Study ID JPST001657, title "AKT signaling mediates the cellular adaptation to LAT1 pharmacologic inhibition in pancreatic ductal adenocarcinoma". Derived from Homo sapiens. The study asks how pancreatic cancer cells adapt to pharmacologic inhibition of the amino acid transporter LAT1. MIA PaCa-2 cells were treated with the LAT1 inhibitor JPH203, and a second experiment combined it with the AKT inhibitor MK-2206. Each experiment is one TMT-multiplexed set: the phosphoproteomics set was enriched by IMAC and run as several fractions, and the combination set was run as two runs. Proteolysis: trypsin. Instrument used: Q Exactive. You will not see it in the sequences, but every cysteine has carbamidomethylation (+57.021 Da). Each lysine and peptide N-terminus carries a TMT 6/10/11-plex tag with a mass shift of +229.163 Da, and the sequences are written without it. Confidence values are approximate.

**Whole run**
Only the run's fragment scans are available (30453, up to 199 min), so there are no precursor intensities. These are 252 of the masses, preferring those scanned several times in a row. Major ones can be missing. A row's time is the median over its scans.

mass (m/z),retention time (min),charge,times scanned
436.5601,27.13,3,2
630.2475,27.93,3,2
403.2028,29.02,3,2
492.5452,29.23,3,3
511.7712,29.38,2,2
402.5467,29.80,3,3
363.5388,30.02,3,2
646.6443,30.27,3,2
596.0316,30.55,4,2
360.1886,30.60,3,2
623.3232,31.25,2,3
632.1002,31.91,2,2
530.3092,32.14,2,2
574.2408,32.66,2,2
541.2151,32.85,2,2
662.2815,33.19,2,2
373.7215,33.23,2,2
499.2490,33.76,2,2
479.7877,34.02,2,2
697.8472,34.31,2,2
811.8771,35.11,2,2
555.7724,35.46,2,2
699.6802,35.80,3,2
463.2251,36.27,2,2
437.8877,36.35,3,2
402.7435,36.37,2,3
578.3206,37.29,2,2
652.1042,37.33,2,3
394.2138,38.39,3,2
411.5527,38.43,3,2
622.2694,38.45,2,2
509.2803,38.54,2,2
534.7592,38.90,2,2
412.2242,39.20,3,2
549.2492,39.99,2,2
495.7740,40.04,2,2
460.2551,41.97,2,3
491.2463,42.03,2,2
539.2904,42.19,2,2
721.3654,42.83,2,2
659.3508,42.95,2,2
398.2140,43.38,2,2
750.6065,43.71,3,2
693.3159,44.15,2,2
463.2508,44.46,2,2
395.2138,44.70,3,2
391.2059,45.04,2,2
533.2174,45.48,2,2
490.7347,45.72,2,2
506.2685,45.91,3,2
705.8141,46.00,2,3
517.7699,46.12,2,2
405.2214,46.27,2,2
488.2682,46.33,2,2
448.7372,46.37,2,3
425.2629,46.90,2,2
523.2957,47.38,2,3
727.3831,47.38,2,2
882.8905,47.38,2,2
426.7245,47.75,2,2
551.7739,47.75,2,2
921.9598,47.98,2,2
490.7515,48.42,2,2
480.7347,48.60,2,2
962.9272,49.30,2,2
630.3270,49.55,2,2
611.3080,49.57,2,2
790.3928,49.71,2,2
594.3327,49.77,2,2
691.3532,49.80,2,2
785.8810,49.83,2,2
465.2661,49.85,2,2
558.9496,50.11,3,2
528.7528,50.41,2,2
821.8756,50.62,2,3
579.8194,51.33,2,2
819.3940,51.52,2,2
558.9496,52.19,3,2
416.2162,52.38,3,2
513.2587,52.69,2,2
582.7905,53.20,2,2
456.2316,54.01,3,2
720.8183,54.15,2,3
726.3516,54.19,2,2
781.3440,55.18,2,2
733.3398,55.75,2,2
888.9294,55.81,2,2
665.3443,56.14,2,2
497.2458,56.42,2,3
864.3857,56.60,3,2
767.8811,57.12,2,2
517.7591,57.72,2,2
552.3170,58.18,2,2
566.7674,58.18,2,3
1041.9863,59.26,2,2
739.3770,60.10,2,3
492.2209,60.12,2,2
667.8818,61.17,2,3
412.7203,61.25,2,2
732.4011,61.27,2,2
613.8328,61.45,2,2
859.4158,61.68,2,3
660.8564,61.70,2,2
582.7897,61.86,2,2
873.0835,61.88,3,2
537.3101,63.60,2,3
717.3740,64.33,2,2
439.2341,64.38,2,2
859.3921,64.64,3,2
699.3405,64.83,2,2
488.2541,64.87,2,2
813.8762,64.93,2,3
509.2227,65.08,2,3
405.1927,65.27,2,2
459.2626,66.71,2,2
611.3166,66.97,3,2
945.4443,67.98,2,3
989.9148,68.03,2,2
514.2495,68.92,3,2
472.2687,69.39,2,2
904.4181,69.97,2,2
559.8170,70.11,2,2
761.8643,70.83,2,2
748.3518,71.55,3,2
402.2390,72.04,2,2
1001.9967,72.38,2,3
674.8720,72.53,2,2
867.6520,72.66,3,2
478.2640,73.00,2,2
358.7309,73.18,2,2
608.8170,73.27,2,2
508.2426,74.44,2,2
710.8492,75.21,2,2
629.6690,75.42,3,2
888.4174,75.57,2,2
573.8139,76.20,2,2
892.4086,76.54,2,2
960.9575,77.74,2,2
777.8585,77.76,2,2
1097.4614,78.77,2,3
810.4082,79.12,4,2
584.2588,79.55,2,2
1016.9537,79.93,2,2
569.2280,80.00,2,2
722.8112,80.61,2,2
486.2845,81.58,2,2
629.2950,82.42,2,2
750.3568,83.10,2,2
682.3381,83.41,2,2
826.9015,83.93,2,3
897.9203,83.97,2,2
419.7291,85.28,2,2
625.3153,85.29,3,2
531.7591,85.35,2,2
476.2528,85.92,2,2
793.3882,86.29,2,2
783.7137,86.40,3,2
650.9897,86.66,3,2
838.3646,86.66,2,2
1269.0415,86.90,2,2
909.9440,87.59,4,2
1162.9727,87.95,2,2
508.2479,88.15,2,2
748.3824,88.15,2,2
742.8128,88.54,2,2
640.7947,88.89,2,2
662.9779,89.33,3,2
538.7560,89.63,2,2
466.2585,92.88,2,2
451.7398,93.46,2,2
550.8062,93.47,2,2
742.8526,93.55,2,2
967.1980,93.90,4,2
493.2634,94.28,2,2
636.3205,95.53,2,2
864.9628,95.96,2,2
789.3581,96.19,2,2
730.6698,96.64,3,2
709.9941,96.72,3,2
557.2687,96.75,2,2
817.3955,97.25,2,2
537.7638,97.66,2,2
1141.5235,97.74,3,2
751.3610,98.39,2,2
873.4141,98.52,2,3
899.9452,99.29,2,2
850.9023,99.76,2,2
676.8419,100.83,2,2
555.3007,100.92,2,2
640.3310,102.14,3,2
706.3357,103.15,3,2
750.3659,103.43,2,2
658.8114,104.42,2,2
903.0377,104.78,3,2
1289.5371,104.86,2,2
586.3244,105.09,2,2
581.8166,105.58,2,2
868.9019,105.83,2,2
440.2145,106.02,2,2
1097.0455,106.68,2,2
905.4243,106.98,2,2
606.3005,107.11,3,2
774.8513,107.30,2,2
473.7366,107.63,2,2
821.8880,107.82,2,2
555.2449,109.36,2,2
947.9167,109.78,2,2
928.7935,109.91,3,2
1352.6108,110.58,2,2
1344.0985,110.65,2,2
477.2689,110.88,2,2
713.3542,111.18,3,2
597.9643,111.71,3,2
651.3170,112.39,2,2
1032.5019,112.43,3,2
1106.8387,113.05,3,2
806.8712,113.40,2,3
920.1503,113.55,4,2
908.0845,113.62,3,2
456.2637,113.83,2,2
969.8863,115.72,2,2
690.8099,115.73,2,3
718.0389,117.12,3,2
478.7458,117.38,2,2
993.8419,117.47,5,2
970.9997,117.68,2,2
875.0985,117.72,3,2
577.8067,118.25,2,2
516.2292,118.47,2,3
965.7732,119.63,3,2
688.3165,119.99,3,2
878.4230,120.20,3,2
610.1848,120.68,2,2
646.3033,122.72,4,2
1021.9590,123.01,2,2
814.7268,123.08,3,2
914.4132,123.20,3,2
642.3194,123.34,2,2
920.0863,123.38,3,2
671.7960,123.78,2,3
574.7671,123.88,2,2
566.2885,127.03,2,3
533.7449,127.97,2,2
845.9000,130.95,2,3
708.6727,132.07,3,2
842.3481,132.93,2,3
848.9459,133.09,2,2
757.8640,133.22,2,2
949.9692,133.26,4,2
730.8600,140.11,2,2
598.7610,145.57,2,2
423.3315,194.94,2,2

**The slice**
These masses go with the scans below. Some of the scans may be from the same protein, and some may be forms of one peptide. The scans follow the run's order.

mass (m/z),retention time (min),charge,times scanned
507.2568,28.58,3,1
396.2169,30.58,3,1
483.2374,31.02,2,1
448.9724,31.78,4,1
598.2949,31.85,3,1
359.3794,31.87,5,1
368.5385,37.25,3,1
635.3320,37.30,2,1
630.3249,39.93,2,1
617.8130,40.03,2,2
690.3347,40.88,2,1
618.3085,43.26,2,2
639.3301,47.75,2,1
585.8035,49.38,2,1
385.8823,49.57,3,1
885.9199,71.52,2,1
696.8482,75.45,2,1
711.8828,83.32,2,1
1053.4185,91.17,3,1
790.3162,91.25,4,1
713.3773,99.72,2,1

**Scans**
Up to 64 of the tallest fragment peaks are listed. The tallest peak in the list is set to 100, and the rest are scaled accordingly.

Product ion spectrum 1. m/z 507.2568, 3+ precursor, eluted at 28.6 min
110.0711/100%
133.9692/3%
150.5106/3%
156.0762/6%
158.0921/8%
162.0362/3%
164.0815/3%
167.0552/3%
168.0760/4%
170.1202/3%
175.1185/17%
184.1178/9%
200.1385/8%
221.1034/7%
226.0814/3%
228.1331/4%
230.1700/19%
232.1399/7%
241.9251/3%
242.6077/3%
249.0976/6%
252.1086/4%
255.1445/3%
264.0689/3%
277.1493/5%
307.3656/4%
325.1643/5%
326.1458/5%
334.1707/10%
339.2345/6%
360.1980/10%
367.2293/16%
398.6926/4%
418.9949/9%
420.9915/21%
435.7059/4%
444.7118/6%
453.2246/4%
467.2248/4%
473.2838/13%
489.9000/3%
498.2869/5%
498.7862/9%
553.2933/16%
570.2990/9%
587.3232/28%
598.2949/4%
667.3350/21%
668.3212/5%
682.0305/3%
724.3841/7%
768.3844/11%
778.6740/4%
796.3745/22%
Candidate sequences:
1) HGENEHNLQGR (very strong)
Annotation: 110.0711 Imm-H, 158.0921 y(1)-NH3, 175.1185 y(1), 184.1178 b(1)^2+, 200.1385 NL-CO internal, 228.1331 NL internal, 230.1700 intact tag, 232.1399 y(2), 252.1086 HN internal, 277.1493 b(3)^2+, 325.1643 b(4)-H2O^2+, 334.1707 b(4)^2+, 339.2345 a(1), 360.1980 y(3), 367.2293 b(1), 398.6926 b(5)^2+, 467.2248 b(6)^2+, 473.2838 y(4), 553.2933 b(3), 570.2990 y(5)-NH3, 587.3232 y(5), 667.3350 b(4), 724.3841 y(6), 768.3844 a(5), 796.3745 b(5)

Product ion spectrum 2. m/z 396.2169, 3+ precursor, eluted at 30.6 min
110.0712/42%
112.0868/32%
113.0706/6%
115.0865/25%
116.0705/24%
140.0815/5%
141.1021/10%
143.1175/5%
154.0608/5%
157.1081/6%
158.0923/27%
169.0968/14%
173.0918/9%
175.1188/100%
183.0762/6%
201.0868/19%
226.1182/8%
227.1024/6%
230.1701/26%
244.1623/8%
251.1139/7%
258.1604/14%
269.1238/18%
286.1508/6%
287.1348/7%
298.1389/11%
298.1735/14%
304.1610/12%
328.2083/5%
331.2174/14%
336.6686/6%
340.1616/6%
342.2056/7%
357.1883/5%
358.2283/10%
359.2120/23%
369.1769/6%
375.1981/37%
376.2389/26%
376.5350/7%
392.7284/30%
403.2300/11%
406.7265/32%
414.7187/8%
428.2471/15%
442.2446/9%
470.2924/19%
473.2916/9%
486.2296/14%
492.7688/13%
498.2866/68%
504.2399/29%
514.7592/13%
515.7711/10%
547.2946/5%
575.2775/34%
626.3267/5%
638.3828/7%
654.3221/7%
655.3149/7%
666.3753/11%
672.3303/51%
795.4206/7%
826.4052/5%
Candidate sequences:
1) ERPAEAER (very strong)
Annotation: 112.0868 Imm-R-NH3, 141.1021 PA-CO internal, 157.1081 y(1)-H2O, 158.0923 y(1)-NH3, 169.0968 PA internal, 173.0918 AE-CO internal, 175.1188 y(1), 183.0762 AE-H2O internal, 201.0868 AE internal, 230.1701 intact tag, 258.1604 b(2)^2+, 286.1508 y(2)-H2O, 287.1348 y(2)-NH3, 298.1389 PAE internal, 298.1735 b(3)-NH3^2+, 304.1610 y(2), 331.2174 a(1), 336.6686 y(6)^2+, 342.2056 b(4)^2+, 357.1883 y(3)-H2O, 359.2120 b(1), 369.1769 PAEA internal, 375.1981 y(3), 406.7265 b(5)^2+, 414.7187 y(7)^2+, 442.2446 b(6)^2+, 486.2296 y(4)-H2O, 498.2866 b(2)-NH3, 504.2399 y(4), 575.2775 y(5), 654.3221 y(6)-H2O, 666.3753 b(4)-NH3, 672.3303 y(6), 795.4206 b(5)-NH3

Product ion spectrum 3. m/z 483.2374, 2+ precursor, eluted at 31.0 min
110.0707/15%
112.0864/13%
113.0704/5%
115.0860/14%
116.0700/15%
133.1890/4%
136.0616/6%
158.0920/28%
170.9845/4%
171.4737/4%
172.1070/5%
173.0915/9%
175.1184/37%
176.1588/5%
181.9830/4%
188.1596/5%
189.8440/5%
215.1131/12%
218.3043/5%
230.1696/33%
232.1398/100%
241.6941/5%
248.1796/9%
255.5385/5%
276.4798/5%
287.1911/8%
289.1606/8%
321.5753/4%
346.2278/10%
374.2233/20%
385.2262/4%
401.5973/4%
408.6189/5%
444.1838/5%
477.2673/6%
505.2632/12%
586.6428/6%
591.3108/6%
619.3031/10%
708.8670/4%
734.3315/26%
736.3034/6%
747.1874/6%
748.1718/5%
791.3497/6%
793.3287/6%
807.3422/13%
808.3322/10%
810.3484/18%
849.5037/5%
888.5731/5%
Candidate sequences:
1) GSMNDGR (very strong)
Annotation: 112.0864 Imm-R-NH3, 158.0920 y(1)-NH3, 175.1184 y(1), 215.1131 y(2)-NH3, 230.1696 intact tag, 232.1398 y(2), 287.1911 b(1), 346.2278 a(2), 374.2233 b(2), 444.1838 y(4)-NH3, 477.2673 a(3), 505.2632 b(3), 591.3108 a(4), 619.3031 b(4), 734.3315 b(5), 791.3497 b(6)

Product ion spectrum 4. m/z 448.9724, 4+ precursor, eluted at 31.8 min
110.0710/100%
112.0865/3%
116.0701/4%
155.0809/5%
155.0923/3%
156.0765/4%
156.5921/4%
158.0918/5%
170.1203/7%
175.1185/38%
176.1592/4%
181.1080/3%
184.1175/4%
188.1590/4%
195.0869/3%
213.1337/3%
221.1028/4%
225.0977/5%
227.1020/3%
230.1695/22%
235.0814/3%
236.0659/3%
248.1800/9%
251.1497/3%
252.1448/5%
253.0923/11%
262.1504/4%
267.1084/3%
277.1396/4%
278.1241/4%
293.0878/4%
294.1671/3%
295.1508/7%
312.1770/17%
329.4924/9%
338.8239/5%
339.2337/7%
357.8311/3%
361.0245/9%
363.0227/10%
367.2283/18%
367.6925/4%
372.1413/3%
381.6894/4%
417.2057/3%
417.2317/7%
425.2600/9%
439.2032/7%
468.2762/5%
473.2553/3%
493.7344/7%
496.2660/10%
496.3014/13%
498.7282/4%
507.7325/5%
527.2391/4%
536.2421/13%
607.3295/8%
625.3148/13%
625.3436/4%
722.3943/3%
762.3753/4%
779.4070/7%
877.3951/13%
Candidate sequences:
1) HEEHDHGPEALHR (very strong)
Annotation: 110.0710 Imm-H, 112.0865 Imm-R-NH3, 155.0809 GP internal, 156.5921 y(2)^2+, 158.0918 y(1)-NH3, 175.1185 y(1), 184.1175 b(1)^2+, 195.0869 HG internal, 213.1337 y(3)^2+, 225.0977 HD-CO internal, 227.1020 PE internal, 230.1695 intact tag, 251.1497 LH internal, 253.0923 HD internal, 267.1084 EH internal, 294.1671 y(2)-H2O, 295.1508 y(2)-NH3, 312.1770 y(2), 338.8239 b(6)^3+, 339.2337 a(1), 357.8311 b(7)^3+, 367.2283 b(1), 381.6894 b(4)^2+, 425.2600 y(3), 439.2032 b(5)^2+, 468.2762 a(2), 496.2660 b(2), 496.3014 y(4), 498.7282 b(6)-H2O^2+, 507.7325 b(6)^2+, 527.2391 b(7)-H2O^2+, 536.2421 b(7)^2+, 607.3295 y(5)-H2O, 625.3148 b(3), 625.3436 y(5), 722.3943 y(6), 762.3753 b(4), 779.4070 y(7), 877.3951 b(5)

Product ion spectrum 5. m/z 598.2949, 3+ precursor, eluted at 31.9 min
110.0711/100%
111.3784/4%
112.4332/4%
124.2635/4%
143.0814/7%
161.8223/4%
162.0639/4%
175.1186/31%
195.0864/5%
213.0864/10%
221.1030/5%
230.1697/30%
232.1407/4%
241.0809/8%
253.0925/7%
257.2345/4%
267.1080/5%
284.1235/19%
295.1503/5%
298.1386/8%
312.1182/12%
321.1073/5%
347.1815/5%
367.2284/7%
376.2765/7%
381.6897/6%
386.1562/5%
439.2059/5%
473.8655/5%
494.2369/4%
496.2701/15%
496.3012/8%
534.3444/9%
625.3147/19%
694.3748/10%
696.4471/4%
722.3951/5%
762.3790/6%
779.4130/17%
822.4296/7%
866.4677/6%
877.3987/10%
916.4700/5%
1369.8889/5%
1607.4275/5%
Same neutral mass as scan 4, in a different charge state and at about the same time. Recurring here: scan 4's b(4), b(4)^2+, b(5), b(5)^2+, y(1), y(4), y(6) and y(7).
Candidate sequences:
1) HEEHDHGPEALHR (very strong)
Annotation: 110.0711 Imm-H, 175.1186 y(1), 195.0864 HG internal, 230.1697 intact tag, 253.0925 HD internal, 267.1080 EH internal, 284.1235 GPE internal, 295.1503 y(2)-NH3, 298.1386 PEA internal, 367.2284 b(1), 381.6897 b(4)^2+, 439.2059 b(5)^2+, 496.2701 b(2), 496.3012 y(4), 625.3147 b(3), 722.3951 y(6), 762.3790 b(4), 779.4130 y(7), 877.3987 b(5), 916.4700 y(8)

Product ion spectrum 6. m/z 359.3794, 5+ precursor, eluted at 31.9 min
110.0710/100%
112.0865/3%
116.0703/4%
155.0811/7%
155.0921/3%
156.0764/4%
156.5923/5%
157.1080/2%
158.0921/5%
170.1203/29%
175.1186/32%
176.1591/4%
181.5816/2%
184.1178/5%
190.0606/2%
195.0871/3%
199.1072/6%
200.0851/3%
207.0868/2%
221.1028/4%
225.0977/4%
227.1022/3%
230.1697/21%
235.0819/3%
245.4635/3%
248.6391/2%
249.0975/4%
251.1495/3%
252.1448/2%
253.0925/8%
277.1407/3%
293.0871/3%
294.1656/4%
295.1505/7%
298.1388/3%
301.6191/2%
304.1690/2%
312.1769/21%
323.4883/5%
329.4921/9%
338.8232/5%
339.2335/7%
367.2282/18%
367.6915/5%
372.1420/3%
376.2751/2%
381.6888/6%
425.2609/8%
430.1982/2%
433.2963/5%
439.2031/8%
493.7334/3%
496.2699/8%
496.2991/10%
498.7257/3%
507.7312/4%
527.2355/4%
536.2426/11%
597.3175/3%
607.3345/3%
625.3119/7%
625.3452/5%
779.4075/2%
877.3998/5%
The same neutral mass as scan 4, in a different charge state and at about the same time. Recurring here: scan 4's b(7)^2+, y(1), y(2), y(2)^2+, y(3), y(4), y(5) and y(7).
Candidate sequences:
1) HEEHDHGPEALHR (very strong)
Annotation: 110.0710 Imm-H, 112.0865 Imm-R-NH3, 155.0811 GP internal, 156.5923 y(2)^2+, 157.1080 y(1)-H2O, 158.0921 y(1)-NH3, 175.1186 y(1), 184.1178 b(1)^2+, 195.0871 HG internal, 199.1072 PE-CO internal, 225.0977 HD-CO internal, 227.1022 PE internal, 230.1697 intact tag, 248.6391 b(2)^2+, 251.1495 LH internal, 253.0925 HD internal, 294.1656 y(2)-H2O, 295.1505 y(2)-NH3, 298.1388 PEA internal, 304.1690 y(5)-H2O^2+, 312.1769 y(2), 338.8232 b(6)^3+, 339.2335 a(1), 367.2282 b(1), 381.6888 b(4)^2+, 425.2609 y(3), 430.1982 b(5)-H2O^2+, 439.2031 b(5)^2+, 496.2699 b(2), 496.2991 y(4), 498.7257 b(6)-H2O^2+, 507.7312 b(6)^2+, 527.2355 b(7)-H2O^2+, 536.2426 b(7)^2+, 597.3175 a(3), 607.3345 y(5)-H2O, 625.3119 b(3), 625.3452 y(5), 779.4075 y(7), 877.3998 b(5)

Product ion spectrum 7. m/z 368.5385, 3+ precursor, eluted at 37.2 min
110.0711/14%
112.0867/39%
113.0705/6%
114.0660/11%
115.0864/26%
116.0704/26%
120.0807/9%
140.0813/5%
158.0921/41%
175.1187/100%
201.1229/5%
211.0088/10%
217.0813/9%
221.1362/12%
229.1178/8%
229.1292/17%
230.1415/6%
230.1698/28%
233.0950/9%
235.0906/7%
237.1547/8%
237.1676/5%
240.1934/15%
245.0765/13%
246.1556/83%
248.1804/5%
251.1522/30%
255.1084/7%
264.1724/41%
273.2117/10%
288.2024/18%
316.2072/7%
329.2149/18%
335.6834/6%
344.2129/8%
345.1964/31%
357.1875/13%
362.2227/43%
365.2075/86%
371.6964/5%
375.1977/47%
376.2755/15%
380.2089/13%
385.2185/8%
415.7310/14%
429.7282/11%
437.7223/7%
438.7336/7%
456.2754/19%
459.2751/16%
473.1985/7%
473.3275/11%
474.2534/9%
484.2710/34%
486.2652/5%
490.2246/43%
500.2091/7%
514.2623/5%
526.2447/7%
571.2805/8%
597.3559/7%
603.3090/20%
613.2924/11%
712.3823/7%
Candidate sequences:
1) DRIDEAR (very strong)
Annotation: 112.0867 Imm-R-NH3, 158.0921 y(1)-NH3, 175.1187 y(1), 201.1229 ID-CO internal, 217.0813 DE-CO internal, 229.1178 ID internal, 229.1292 y(2)-NH3, 230.1698 intact tag, 245.0765 DE internal, 246.1556 y(2), 251.1522 b(2)^2+, 345.1964 b(1), 357.1875 y(3)-H2O, 365.2075 b(4)^2+, 371.6964 y(6)-NH3^2+, 375.1977 y(3), 380.2089 y(6)^2+, 385.2185 RID internal, 429.7282 b(5)^2+, 473.1985 y(4)-NH3, 484.2710 b(2)-NH3, 490.2246 y(4), 514.2623 RIDE internal, 597.3559 b(3)-NH3, 603.3090 y(5), 712.3823 b(4)-NH3

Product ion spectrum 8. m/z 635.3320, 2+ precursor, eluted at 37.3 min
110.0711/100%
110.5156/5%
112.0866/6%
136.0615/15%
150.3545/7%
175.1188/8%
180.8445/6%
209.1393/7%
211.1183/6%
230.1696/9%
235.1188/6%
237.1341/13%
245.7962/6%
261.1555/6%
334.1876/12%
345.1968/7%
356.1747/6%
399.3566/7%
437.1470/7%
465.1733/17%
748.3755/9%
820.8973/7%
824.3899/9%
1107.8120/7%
Candidate sequences: not identified

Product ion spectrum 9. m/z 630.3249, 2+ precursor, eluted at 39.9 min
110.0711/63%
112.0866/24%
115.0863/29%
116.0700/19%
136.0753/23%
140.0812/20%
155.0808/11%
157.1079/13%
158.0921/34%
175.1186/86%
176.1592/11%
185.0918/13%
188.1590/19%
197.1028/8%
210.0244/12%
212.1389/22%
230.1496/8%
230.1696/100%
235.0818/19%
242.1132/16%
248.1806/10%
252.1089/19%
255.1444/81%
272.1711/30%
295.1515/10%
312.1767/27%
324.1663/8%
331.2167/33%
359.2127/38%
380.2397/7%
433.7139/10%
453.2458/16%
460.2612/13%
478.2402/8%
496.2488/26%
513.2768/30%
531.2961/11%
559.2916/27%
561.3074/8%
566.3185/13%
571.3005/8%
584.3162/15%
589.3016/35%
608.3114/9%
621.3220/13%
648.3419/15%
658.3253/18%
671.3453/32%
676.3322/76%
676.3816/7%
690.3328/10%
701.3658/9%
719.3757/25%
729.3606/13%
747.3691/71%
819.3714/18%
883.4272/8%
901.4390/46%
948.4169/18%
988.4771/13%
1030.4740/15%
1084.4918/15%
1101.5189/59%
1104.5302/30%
Candidate sequences:
1) ETESAPGSPR (very strong)
Annotation: 112.0866 Imm-R-NH3, 155.0808 PG internal, 157.1079 y(1)-H2O, 158.0921 y(1)-NH3, 175.1186 y(1), 185.0918 SP internal, 230.1696 intact tag, 242.1132 PGS internal, 255.1444 y(2)-NH3, 272.1711 y(2), 331.2167 a(1), 359.2127 b(1), 460.2612 b(2), 496.2488 y(5)-NH3, 513.2768 y(5), 561.3074 a(3), 584.3162 y(6), 589.3016 b(3), 621.3220 precursor-H2O^2+, 648.3419 a(4), 658.3253 b(4)-H2O, 671.3453 y(7), 676.3322 b(4), 719.3757 a(5), 729.3606 b(5)-H2O, 747.3691 b(5), 883.4272 b(7)-H2O, 901.4390 b(7), 988.4771 b(8)

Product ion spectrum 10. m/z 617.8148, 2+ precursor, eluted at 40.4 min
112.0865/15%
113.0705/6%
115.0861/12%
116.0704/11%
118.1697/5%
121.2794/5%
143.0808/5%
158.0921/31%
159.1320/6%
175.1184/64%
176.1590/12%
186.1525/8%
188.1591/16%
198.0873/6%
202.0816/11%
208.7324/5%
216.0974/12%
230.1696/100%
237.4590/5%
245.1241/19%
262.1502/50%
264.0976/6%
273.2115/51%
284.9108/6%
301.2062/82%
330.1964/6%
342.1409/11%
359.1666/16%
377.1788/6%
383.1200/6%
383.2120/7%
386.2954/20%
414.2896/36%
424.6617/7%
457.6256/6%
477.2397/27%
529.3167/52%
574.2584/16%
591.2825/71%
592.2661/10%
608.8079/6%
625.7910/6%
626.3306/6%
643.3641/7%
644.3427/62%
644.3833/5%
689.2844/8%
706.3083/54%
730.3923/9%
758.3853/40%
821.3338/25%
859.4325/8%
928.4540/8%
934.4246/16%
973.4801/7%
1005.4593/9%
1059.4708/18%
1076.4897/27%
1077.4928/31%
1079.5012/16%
Candidate sequences:
1) VEADNNTSR (strong)
Annotation: 112.0865 Imm-R-NH3, 158.0921 y(1)-NH3, 175.1184 y(1), 198.0873 NT-H2O internal, 216.0974 NT internal, 230.1696 intact tag, 245.1241 y(2)-NH3, 262.1502 y(2), 477.2397 y(4), 529.3167 b(3), 574.2584 y(5)-NH3, 591.2825 y(5), 608.8079 precursor-H2O^2+, 626.3306 b(4)-H2O, 644.3427 b(4), 689.2844 y(6)-NH3, 706.3083 y(6), 730.3923 a(5), 758.3853 b(5), 973.4801 b(7)

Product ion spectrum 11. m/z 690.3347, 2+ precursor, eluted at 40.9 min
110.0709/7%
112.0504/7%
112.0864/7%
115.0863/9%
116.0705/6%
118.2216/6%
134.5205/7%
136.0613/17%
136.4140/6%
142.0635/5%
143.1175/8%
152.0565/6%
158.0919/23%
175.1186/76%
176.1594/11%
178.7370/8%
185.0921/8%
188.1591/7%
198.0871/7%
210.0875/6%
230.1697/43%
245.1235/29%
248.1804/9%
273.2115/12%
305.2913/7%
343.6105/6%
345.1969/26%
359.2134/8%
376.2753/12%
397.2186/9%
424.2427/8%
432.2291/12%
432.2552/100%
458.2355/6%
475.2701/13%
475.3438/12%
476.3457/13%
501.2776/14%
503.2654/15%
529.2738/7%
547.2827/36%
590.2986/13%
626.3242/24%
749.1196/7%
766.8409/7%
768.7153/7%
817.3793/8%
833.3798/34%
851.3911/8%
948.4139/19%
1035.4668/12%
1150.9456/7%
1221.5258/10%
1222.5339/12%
Candidate sequences:
1) DSASQDN[+0.9840]GLSR (very strong)
Annotation: 112.0864 Imm-R-NH3, 158.0919 y(1)-NH3, 175.1186 y(1), 230.1697 intact tag, 245.1235 y(2)-NH3, 345.1969 b(1), 432.2291 b(2), 432.2552 y(4), 475.2701 a(3), 503.2654 b(3), 529.2738 y(5)-H2O, 547.2827 y(5), 590.2986 b(4), 833.3798 b(6), 948.4139 b(7), 1035.4668 y(10)

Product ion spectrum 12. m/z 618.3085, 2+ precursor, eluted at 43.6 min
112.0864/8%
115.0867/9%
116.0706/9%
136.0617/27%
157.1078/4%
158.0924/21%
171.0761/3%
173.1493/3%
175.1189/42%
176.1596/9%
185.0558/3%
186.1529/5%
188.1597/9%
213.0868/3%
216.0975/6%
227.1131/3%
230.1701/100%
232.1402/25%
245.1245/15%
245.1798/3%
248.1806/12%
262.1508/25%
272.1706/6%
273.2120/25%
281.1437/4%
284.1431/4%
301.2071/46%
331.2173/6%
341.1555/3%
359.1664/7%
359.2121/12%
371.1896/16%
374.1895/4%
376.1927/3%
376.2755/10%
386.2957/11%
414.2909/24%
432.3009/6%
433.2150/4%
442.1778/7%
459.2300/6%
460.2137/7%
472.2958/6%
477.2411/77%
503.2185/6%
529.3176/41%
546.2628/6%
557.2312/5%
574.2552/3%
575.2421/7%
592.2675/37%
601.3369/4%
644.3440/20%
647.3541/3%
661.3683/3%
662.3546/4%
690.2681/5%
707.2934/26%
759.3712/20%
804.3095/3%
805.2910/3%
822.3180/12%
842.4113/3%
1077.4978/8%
Relative to scan 10, this peptide measures about 0.99 Da heavier. Shared peaks include scan 10's b(3), b(4), y(1), y(2) and y(4). Moved by the same mass: that scan's b(5) to 759.3712, y(5) to 592.2675, y(6) to 707.2934.
Candidate sequences:
1) VEADN[+0.9840]NTSR (moderate)
2) VEADN[+0.9840]TNSR (very weak)
Annotation, taking the likeliest candidate: 112.0864 Imm-R-NH3, 157.1078 y(1)-H2O, 158.0924 y(1)-NH3, 175.1189 y(1), 216.0975 NT internal, 230.1701 intact tag, 245.1245 y(2)-NH3, 262.1508 y(2), 459.2300 y(4)-H2O, 460.2137 y(4)-NH3, 477.2411 y(4), 529.3176 b(3), 574.2552 y(5)-H2O, 575.2421 y(5)-NH3, 592.2675 y(5), 644.3440 b(4), 690.2681 y(6)-NH3, 707.2934 y(6), 759.3712 b(5)

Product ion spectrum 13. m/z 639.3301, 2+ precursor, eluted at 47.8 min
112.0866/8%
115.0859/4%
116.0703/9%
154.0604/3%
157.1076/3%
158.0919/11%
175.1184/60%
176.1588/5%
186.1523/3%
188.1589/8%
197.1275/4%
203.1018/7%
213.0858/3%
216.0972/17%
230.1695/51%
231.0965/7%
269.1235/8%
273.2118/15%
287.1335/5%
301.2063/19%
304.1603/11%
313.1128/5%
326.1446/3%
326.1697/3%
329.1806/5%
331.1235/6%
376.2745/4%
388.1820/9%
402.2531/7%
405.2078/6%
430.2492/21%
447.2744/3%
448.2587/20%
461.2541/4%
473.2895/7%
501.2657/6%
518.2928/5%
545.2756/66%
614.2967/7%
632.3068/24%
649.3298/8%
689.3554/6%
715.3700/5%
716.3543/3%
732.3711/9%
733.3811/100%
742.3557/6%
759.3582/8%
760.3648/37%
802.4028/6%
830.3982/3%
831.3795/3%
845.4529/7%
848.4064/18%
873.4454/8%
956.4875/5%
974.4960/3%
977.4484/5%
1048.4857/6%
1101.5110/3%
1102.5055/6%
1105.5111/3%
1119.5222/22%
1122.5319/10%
Candidate sequences:
1) SGSPISSEER (strong)
Annotation: 112.0866 Imm-R-NH3, 157.1076 y(1)-H2O, 158.0919 y(1)-NH3, 175.1184 y(1), 230.1695 intact tag, 287.1335 y(2)-NH3, 304.1603 y(2), 461.2541 b(3), 845.4529 b(7), 956.4875 b(8)-H2O, 974.4960 b(8)

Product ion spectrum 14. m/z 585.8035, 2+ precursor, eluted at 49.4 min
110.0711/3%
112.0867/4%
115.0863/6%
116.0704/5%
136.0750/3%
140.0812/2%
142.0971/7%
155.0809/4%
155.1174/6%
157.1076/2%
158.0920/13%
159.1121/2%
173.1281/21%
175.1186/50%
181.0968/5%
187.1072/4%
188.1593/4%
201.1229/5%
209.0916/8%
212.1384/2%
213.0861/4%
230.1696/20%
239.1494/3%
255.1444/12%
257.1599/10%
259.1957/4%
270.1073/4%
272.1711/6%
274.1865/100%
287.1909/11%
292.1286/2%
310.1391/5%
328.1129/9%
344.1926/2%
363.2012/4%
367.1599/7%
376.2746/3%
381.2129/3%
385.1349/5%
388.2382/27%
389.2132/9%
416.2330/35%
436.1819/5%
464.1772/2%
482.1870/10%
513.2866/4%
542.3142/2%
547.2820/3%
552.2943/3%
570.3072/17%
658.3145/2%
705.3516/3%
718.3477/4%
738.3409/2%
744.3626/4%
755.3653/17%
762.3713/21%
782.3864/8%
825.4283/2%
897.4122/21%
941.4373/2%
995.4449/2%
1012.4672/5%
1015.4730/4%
Candidate sequences:
1) GEPGPN[+0.9840]DVR (very strong)
Annotation: 112.0867 Imm-R-NH3, 155.0809 PG internal, 157.1076 y(1)-H2O, 158.0920 y(1)-NH3, 175.1186 y(1), 213.0861 PN[+0.9840] internal, 230.1696 intact tag, 257.1599 y(2)-NH3, 259.1957 a(1), 270.1073 GPN[+0.9840] internal, 274.1865 y(2), 287.1909 b(1), 328.1129 PN[+0.9840]D internal, 367.1599 PGPN[+0.9840] internal, 385.1349 GPN[+0.9840]D internal, 388.2382 a(2), 389.2132 y(3), 416.2330 b(2), 482.1870 PGPN[+0.9840]D internal, 513.2866 b(3), 542.3142 a(4), 552.2943 b(4)-H2O, 570.3072 b(4), 658.3145 y(6), 738.3409 y(7)-NH3, 755.3653 y(7), 782.3864 b(6), 897.4122 b(7)

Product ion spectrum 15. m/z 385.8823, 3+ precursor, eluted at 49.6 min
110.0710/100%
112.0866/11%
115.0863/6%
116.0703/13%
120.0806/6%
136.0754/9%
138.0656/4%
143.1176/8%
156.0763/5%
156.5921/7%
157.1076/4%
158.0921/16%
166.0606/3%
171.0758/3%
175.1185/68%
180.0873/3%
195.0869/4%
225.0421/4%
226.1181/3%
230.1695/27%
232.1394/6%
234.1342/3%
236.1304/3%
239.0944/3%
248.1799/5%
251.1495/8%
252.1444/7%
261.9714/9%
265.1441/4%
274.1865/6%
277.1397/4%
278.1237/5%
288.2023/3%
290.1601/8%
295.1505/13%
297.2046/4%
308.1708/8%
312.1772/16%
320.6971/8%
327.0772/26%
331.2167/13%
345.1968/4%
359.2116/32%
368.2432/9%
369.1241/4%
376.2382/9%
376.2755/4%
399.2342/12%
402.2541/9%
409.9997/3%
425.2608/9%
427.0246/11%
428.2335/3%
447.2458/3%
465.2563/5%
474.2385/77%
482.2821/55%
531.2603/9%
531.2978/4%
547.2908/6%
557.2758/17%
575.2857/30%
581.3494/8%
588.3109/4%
Candidate sequences:
1) EN[+0.9840]TVGLHR (very strong)
Annotation: 110.0710 Imm-H, 112.0866 Imm-R-NH3, 156.5921 y(2)^2+, 157.1076 y(1)-H2O, 158.0921 y(1)-NH3, 175.1185 y(1), 230.1695 intact tag, 251.1495 LH internal, 295.1505 y(2)-NH3, 308.1708 GLH internal, 312.1772 y(2), 331.2167 a(1), 359.2116 b(1), 425.2608 y(3), 465.2563 y(4)-NH3, 474.2385 b(2), 482.2821 y(4), 547.2908 a(3), 557.2758 b(3)-H2O, 575.2857 b(3), 581.3494 y(5)

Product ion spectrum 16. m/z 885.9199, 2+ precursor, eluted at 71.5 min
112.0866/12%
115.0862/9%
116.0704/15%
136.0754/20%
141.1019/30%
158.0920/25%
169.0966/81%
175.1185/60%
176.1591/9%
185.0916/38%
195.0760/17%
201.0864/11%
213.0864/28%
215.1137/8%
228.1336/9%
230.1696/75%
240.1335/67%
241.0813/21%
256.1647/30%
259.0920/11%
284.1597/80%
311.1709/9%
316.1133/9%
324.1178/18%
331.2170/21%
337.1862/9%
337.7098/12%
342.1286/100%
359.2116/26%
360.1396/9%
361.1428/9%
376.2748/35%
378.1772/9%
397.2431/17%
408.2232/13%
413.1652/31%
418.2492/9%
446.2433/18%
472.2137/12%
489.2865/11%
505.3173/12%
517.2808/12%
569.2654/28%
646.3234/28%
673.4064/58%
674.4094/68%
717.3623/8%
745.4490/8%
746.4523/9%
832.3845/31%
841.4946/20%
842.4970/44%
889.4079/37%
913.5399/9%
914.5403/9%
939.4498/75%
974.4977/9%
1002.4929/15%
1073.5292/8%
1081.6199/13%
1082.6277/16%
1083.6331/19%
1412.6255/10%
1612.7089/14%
Candidate sequences:
1) ESAEADGLAESSYGR (very strong)
Annotation: 112.0866 Imm-R-NH3, 136.0754 Imm-Y, 158.0920 y(1)-NH3, 175.1185 y(1), 215.1137 y(2)-NH3, 230.1696 intact tag, 316.1133 EAD internal, 331.2170 a(1), 359.2116 b(1), 378.1772 y(3)-NH3, 418.2492 a(2), 446.2433 b(2), 489.2865 a(3), 517.2808 b(3), 569.2654 y(5), 646.3234 b(4), 717.3623 b(5), 832.3845 b(6), 889.4079 b(7), 939.4498 y(9), 974.4977 a(8), 1002.4929 b(8), 1073.5292 b(9), 1412.6255 y(14)

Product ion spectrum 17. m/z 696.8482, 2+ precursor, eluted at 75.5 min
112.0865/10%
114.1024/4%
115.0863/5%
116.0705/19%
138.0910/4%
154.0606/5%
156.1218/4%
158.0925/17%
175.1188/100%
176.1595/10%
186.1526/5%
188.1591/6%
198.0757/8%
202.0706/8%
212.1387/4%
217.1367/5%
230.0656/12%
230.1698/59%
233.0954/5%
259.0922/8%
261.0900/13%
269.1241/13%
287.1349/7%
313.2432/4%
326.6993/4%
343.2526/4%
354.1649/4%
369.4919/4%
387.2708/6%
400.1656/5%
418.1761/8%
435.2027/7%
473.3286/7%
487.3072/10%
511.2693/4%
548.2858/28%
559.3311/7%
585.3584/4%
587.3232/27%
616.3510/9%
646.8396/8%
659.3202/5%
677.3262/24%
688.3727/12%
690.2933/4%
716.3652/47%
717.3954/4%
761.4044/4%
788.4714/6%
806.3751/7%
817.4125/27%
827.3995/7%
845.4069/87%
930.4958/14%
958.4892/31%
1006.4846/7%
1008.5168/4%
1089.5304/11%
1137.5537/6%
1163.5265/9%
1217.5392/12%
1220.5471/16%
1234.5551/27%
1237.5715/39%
Candidate sequences: no reliable match

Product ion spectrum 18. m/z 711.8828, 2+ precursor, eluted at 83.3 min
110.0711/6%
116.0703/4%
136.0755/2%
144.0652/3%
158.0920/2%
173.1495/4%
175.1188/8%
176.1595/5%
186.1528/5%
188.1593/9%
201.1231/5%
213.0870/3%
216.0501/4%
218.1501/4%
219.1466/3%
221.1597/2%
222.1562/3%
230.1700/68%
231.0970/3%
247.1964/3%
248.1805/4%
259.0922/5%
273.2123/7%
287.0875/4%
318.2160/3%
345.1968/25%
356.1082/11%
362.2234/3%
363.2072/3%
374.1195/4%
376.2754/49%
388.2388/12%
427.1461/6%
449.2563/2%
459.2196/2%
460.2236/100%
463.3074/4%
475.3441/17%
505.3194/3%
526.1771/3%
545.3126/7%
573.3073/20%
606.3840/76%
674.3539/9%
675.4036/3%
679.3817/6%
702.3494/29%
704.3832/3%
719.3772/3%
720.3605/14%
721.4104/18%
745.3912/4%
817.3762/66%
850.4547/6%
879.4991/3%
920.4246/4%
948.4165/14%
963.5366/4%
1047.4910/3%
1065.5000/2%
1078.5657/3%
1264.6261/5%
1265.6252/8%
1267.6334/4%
Candidate sequences:
1) DDIEN[+0.9840]MVK (very strong)
Annotation: 230.1700 intact tag, 345.1968 b(1), 376.2754 y(1), 460.2236 b(2), 475.3441 y(2), 545.3126 a(3), 573.3073 b(3), 606.3840 y(3), 674.3539 a(4), 702.3494 b(4), 704.3832 y(4)-NH3, 721.4104 y(4), 817.3762 b(5), 850.4547 y(5), 920.4246 a(6), 948.4165 b(6), 963.5366 y(6), 1047.4910 b(7), 1078.5657 y(7)

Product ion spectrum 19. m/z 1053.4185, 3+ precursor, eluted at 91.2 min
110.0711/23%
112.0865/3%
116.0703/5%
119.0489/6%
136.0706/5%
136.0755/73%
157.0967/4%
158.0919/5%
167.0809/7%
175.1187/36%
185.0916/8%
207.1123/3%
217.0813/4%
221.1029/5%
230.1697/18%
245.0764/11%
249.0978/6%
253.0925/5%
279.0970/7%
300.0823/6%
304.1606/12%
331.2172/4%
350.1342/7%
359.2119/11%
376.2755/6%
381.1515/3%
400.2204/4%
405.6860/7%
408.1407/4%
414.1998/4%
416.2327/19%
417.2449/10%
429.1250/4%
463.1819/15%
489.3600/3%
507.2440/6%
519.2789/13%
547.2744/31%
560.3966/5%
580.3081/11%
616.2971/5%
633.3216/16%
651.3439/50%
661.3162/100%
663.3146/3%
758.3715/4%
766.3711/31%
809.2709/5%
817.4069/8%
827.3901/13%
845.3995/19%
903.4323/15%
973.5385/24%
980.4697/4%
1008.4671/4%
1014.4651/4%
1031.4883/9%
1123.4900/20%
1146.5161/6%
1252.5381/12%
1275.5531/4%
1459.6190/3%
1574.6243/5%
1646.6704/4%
Candidate sequences:
1) EGMNPSYDEYADS[+79.9663]DEDQHDAYLER (strong)
2) EGMNPSYDEY[+79.9663]ADSDEDQHDAYLER (very weak)
Annotation, taking the likeliest candidate: 110.0711 Imm-H, 112.0865 Imm-R-NH3, 136.0755 Imm-Y, 157.0967 PS-CO internal, 158.0919 y(1)-NH3, 167.0809 PS-H2O internal, 175.1187 y(1), 185.0916 PS internal, 217.0813 DE-CO internal, 230.1697 intact tag, 245.0764 DE internal, 253.0925 HD internal, 279.0970 YD internal, 304.1606 y(2), 331.2172 a(1), 350.1342 YAD internal, 359.2119 b(1), 381.1515 DQH internal, 400.2204 y(3)-NH3, 408.1407 YDE internal, 416.2327 b(2), 417.2449 y(3), 463.1819 PSYD internal, 507.2440 y(8)-H2O^2+, 519.2789 a(3), 547.2744 b(3), 580.3081 y(4), 633.3216 a(4), 651.3439 y(5), 661.3162 b(4), 758.3715 b(5), 766.3711 y(6), 817.4069 a(6), 827.3901 b(6)-H2O, 845.3995 b(6), 903.4323 y(7), 980.4697 a(7), 1008.4671 b(7), 1014.4651 y(8)-NH3, 1031.4883 y(8), 1123.4900 b(8), 1146.5161 y(9), 1252.5381 b(9), 1275.5531 y(10), 1574.6243 y(13)-H3PO4

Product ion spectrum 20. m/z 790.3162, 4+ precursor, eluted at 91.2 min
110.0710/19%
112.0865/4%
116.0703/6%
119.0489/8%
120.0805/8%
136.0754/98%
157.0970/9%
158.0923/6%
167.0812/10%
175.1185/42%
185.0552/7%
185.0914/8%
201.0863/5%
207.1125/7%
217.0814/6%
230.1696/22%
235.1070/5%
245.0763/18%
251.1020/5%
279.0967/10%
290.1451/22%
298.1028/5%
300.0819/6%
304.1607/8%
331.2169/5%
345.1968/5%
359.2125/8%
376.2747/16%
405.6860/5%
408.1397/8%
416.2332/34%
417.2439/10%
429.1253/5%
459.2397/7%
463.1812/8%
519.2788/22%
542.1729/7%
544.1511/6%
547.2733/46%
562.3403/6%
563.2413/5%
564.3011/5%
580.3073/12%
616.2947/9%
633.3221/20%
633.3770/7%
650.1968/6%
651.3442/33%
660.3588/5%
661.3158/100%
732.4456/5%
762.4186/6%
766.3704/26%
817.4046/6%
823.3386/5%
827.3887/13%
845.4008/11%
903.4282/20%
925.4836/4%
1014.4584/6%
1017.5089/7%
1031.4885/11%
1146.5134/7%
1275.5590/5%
Same neutral mass as scan 19, in a different charge state and at about the same time. Recurring here: scan 19's y(3), y(4), y(5), y(6), y(7), y(8), y(9) and y(10).
Candidate sequences:
1) EGMNPSYDEYADS[+79.9663]DEDQHDAYLER (strong)
2) EGMNPSYDEY[+79.9663]ADSDEDQHDAYLER (very weak)
3) EGMNPSY[+79.9663]DEYADSDEDQHDAYLER (very weak)
Annotation, taking the likeliest candidate: 110.0710 Imm-H, 112.0865 Imm-R-NH3, 136.0754 Imm-Y, 157.0970 PS-CO internal, 158.0923 y(1)-NH3, 167.0812 PS-H2O internal, 175.1185 y(1), 185.0914 PS internal, 207.1125 YA-CO internal, 217.0814 DE-CO internal, 230.1696 intact tag, 235.1070 YA internal, 245.0763 DE internal, 251.1020 SY internal, 279.0967 YD internal, 304.1607 y(2), 331.2169 a(1), 359.2125 b(1), 408.1397 YDE internal, 416.2332 b(2), 417.2439 y(3), 463.1812 PSYD internal, 519.2788 a(3), 547.2733 b(3), 580.3073 y(4), 633.3221 a(4), 651.3442 y(5), 661.3158 b(4), 766.3704 y(6), 817.4046 a(6), 823.3386 y(14)-H3PO4^2+, 827.3887 b(6)-H2O, 845.4008 b(6), 903.4282 y(7), 1014.4584 y(8)-NH3, 1031.4885 y(8), 1146.5134 y(9), 1275.5590 y(10)

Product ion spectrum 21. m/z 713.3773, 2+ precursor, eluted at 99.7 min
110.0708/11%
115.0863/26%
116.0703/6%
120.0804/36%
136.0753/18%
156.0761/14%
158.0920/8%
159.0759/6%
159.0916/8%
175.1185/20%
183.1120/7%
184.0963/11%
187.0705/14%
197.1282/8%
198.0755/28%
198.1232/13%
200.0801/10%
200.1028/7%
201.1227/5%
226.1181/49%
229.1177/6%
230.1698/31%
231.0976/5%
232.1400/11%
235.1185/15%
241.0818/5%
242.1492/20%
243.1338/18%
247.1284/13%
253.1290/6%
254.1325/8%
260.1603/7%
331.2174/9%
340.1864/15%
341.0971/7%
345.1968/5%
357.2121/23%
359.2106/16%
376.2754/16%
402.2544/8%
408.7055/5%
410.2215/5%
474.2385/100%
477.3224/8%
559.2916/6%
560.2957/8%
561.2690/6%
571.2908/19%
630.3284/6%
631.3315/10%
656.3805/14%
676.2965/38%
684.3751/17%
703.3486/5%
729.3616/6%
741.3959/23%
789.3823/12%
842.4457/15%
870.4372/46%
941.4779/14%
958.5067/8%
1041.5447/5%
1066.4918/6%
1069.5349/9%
Candidate sequences:
1) EDPLGEAQPQI (very strong)
Annotation: 230.1698 intact tag, 242.1492 y(2)-H2O, 243.1338 y(2)-NH3, 260.1603 y(2), 331.2174 a(1), 340.1864 y(3)-NH3, 357.2121 y(3), 359.2106 b(1), 474.2385 b(2), 571.2908 b(3), 656.3805 a(4), 684.3751 b(4), 741.3959 b(5), 842.4457 a(6), 870.4372 b(6), 941.4779 b(7), 1041.5447 a(8), 1069.5349 b(8)

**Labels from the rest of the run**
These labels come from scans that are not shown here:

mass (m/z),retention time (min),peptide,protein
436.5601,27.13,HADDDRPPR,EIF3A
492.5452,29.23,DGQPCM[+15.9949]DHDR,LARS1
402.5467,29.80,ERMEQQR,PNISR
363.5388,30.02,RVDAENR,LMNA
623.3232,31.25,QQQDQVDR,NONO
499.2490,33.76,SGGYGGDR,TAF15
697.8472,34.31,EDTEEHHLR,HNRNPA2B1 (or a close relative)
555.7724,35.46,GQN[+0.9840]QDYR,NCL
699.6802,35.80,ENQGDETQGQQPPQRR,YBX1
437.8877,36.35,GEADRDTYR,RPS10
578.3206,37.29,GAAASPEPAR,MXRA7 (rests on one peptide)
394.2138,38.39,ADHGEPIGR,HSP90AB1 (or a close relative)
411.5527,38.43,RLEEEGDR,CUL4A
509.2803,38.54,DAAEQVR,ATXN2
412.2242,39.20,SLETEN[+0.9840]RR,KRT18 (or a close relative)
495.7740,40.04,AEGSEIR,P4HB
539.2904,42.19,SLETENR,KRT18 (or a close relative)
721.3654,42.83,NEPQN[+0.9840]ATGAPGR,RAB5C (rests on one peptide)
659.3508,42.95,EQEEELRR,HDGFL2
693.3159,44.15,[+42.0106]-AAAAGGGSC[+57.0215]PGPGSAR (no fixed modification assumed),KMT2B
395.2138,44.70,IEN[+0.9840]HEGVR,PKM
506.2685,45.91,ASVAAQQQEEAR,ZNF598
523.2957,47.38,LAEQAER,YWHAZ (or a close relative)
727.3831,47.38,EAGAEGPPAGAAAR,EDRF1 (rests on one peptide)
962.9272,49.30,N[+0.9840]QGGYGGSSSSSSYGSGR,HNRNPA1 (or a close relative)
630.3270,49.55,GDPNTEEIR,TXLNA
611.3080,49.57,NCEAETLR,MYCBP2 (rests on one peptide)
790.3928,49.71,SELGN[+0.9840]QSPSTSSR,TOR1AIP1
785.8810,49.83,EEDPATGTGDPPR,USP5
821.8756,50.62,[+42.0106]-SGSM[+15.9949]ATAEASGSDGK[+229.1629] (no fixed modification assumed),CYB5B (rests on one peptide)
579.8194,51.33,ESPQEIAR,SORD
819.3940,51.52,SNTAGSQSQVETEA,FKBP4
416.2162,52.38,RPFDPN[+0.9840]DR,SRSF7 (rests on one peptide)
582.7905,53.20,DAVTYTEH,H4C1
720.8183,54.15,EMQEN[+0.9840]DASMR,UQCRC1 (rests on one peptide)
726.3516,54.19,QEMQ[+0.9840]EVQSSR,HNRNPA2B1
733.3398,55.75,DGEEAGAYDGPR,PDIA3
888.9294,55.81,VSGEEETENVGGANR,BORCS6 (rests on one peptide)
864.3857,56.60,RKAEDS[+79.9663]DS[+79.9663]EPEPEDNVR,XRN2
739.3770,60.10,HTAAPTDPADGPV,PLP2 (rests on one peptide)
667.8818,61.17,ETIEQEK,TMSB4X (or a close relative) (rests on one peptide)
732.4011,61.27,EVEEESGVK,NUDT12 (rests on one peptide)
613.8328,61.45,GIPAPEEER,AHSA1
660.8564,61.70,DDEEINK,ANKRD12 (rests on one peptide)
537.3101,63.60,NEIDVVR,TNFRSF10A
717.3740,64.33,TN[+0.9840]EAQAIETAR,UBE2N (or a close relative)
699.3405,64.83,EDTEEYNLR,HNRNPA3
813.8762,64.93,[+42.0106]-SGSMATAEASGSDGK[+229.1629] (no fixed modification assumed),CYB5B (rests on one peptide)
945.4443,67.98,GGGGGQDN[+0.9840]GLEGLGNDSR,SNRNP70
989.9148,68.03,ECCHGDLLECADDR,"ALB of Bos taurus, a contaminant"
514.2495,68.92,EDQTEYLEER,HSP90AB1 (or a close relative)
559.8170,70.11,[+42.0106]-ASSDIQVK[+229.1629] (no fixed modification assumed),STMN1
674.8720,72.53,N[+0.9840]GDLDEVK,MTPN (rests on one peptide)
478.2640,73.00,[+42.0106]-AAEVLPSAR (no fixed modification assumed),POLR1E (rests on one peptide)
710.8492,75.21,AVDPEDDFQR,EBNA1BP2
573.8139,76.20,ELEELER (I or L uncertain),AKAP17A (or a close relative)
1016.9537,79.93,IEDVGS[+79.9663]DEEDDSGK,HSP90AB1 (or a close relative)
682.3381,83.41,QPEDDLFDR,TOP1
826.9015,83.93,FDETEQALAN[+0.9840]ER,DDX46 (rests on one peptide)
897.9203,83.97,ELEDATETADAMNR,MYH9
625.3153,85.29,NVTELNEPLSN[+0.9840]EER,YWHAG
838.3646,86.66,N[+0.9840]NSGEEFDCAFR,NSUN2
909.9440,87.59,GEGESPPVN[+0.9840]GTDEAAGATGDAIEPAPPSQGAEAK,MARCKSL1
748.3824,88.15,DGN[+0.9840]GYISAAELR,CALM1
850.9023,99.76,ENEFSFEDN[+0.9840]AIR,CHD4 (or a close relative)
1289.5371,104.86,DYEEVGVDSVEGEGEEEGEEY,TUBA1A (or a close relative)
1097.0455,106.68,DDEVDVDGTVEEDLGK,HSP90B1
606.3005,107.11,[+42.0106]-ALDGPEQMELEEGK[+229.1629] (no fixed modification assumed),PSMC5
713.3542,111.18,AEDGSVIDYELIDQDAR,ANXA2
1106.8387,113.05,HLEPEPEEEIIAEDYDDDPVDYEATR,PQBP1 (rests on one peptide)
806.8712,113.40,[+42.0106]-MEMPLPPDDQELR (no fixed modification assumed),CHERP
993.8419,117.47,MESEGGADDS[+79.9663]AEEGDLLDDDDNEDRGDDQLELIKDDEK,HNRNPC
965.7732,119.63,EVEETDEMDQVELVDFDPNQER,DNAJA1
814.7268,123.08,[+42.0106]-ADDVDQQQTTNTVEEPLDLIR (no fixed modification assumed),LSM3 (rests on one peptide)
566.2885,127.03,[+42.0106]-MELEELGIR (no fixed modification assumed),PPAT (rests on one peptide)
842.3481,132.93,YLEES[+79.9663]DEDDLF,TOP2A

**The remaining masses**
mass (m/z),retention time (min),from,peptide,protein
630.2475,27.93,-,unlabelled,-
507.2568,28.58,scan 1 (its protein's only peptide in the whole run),HGENEHNLQGR,PFKFB3 (rests on one peptide)
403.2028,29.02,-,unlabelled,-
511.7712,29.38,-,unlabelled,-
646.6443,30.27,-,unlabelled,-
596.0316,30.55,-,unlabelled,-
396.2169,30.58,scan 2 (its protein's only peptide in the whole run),ERPAEAER,VAV2 (or a close relative) (rests on one peptide)
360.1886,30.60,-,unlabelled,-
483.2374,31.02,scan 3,GSMNDGR,SSRP1
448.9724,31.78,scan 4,HEEHDHGPEALHR,SLC39A10
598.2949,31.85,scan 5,HEEHDHGPEALHR,SLC39A10
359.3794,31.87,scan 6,HEEHDHGPEALHR,SLC39A10
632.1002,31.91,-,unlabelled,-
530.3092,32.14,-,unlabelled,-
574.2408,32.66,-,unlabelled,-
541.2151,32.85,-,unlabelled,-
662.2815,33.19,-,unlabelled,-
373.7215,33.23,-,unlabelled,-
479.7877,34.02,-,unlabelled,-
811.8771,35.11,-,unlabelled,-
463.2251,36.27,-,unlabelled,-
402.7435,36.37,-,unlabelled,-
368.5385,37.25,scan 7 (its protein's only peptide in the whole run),DRIDEAR,ARF6 (rests on one peptide)
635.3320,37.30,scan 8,unlabelled,-
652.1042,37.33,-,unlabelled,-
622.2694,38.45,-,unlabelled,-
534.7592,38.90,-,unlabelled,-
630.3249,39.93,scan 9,ETESAPGSPR,LARP1
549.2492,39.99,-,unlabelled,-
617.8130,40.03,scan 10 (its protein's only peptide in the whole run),VEADNNTSR,BBS12 (rests on one peptide)
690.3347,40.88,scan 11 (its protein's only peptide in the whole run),DSASQDN[+0.9840]GLSR,BRWD1 (rests on one peptide)
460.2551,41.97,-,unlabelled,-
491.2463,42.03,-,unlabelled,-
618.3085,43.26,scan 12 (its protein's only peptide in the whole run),VEADN[+0.9840]NTSR (uncertain),"BBS12, if the peptide is right (rests on one peptide)"
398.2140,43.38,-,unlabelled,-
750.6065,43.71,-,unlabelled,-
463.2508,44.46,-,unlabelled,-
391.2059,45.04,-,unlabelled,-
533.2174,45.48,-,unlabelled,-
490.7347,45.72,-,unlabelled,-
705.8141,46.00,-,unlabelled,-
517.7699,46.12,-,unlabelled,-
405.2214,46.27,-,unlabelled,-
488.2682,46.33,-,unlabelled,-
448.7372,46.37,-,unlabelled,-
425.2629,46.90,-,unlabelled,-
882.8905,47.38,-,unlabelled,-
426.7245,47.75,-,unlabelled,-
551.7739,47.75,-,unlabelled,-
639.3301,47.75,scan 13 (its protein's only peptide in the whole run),SGSPISSEER,POLR2M (rests on one peptide)
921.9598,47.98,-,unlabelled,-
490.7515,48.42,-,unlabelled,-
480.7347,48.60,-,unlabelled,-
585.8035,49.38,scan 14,GEPGPN[+0.9840]DVR,LARP1
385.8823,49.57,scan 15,EN[+0.9840]TVGLHR,PMPCA
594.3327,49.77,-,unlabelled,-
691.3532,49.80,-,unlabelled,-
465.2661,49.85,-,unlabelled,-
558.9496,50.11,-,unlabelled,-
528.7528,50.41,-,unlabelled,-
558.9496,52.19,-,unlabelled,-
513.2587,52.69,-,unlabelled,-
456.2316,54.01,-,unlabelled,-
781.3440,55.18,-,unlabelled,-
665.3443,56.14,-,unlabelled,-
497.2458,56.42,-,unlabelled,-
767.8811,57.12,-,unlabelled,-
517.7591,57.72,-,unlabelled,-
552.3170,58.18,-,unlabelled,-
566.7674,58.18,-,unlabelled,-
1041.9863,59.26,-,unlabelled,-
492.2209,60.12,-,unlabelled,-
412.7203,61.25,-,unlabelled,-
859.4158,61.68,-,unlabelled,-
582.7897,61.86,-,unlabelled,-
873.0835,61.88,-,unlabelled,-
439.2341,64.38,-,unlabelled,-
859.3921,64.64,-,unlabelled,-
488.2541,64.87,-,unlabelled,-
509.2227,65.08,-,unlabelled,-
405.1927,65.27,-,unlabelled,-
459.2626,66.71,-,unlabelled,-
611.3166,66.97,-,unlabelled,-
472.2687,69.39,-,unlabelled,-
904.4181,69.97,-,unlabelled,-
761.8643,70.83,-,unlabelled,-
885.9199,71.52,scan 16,ESAEADGLAESSYGR,MTCL2
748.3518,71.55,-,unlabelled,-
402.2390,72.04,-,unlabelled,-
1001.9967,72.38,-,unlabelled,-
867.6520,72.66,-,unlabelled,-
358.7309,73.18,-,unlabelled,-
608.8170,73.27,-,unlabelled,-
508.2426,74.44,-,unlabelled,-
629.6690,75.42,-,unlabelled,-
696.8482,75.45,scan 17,unlabelled,-
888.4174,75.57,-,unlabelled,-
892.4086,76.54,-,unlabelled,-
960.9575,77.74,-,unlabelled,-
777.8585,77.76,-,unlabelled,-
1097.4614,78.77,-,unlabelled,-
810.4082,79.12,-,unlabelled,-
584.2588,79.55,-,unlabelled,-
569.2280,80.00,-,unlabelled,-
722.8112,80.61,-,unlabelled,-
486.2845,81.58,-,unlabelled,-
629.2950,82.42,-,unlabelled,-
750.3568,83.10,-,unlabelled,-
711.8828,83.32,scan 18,DDIEN[+0.9840]MVK,HSPA9
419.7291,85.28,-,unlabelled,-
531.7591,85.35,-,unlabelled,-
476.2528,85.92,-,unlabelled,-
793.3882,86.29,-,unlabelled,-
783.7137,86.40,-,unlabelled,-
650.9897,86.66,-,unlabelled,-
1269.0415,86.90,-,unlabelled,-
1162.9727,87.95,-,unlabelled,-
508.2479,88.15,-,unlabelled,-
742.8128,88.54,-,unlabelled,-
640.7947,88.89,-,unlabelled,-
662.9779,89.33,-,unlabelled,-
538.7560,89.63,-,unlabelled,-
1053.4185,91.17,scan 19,EGMNPSYDEYADS[+79.9663]DEDQHDAYLER (site uncertain),SSRP1
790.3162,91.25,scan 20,EGMNPSYDEYADS[+79.9663]DEDQHDAYLER (site uncertain),SSRP1
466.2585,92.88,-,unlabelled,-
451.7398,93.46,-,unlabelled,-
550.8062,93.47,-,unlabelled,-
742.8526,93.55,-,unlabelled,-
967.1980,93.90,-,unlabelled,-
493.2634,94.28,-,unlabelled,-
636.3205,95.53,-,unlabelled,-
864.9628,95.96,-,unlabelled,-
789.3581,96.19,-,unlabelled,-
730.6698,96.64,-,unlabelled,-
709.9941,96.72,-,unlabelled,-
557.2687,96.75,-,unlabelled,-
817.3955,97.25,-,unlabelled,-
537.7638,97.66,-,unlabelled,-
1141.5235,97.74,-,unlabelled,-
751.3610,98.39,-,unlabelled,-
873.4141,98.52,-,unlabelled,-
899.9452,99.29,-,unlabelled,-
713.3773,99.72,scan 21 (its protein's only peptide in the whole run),EDPLGEAQPQI,INPP5K (rests on one peptide)
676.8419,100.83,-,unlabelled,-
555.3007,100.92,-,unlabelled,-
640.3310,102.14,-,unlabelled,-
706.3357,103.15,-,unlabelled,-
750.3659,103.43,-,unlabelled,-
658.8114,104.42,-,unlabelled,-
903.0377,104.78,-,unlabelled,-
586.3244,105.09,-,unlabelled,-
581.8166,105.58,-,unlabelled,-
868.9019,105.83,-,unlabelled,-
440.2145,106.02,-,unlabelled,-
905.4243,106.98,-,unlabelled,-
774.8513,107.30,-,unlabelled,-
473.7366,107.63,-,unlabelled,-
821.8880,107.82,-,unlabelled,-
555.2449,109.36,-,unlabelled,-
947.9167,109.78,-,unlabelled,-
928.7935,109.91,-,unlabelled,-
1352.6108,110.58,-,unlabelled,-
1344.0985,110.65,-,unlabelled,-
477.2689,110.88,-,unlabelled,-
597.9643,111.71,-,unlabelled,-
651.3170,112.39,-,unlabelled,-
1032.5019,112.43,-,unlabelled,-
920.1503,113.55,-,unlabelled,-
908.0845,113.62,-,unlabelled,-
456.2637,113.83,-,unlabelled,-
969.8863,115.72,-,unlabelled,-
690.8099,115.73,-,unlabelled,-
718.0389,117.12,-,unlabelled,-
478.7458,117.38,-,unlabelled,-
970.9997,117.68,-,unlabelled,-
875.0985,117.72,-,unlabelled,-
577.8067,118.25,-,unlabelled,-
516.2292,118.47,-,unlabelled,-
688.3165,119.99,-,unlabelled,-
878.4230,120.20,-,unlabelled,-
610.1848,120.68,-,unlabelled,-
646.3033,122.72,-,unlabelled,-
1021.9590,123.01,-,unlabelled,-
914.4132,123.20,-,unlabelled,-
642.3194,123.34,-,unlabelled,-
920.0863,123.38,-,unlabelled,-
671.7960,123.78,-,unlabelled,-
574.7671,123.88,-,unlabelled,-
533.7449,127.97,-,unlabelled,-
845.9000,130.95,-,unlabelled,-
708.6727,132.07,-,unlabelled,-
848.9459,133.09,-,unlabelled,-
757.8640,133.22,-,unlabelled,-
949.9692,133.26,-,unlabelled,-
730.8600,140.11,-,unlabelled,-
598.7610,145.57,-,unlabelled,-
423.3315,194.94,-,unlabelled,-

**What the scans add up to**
- Scans 3, 19 and 20: 2 peptides of FACT complex subunit SSRP1 (SSRP1, Q08945). These scans cover residues 16-22 and 432-455 of its 709 residues.
- Scans 9 and 14: 2 peptides of La-related protein 1 (LARP1, Q6PKG0). These scans cover residues 37-45 and 514-523 of its 1096 residues.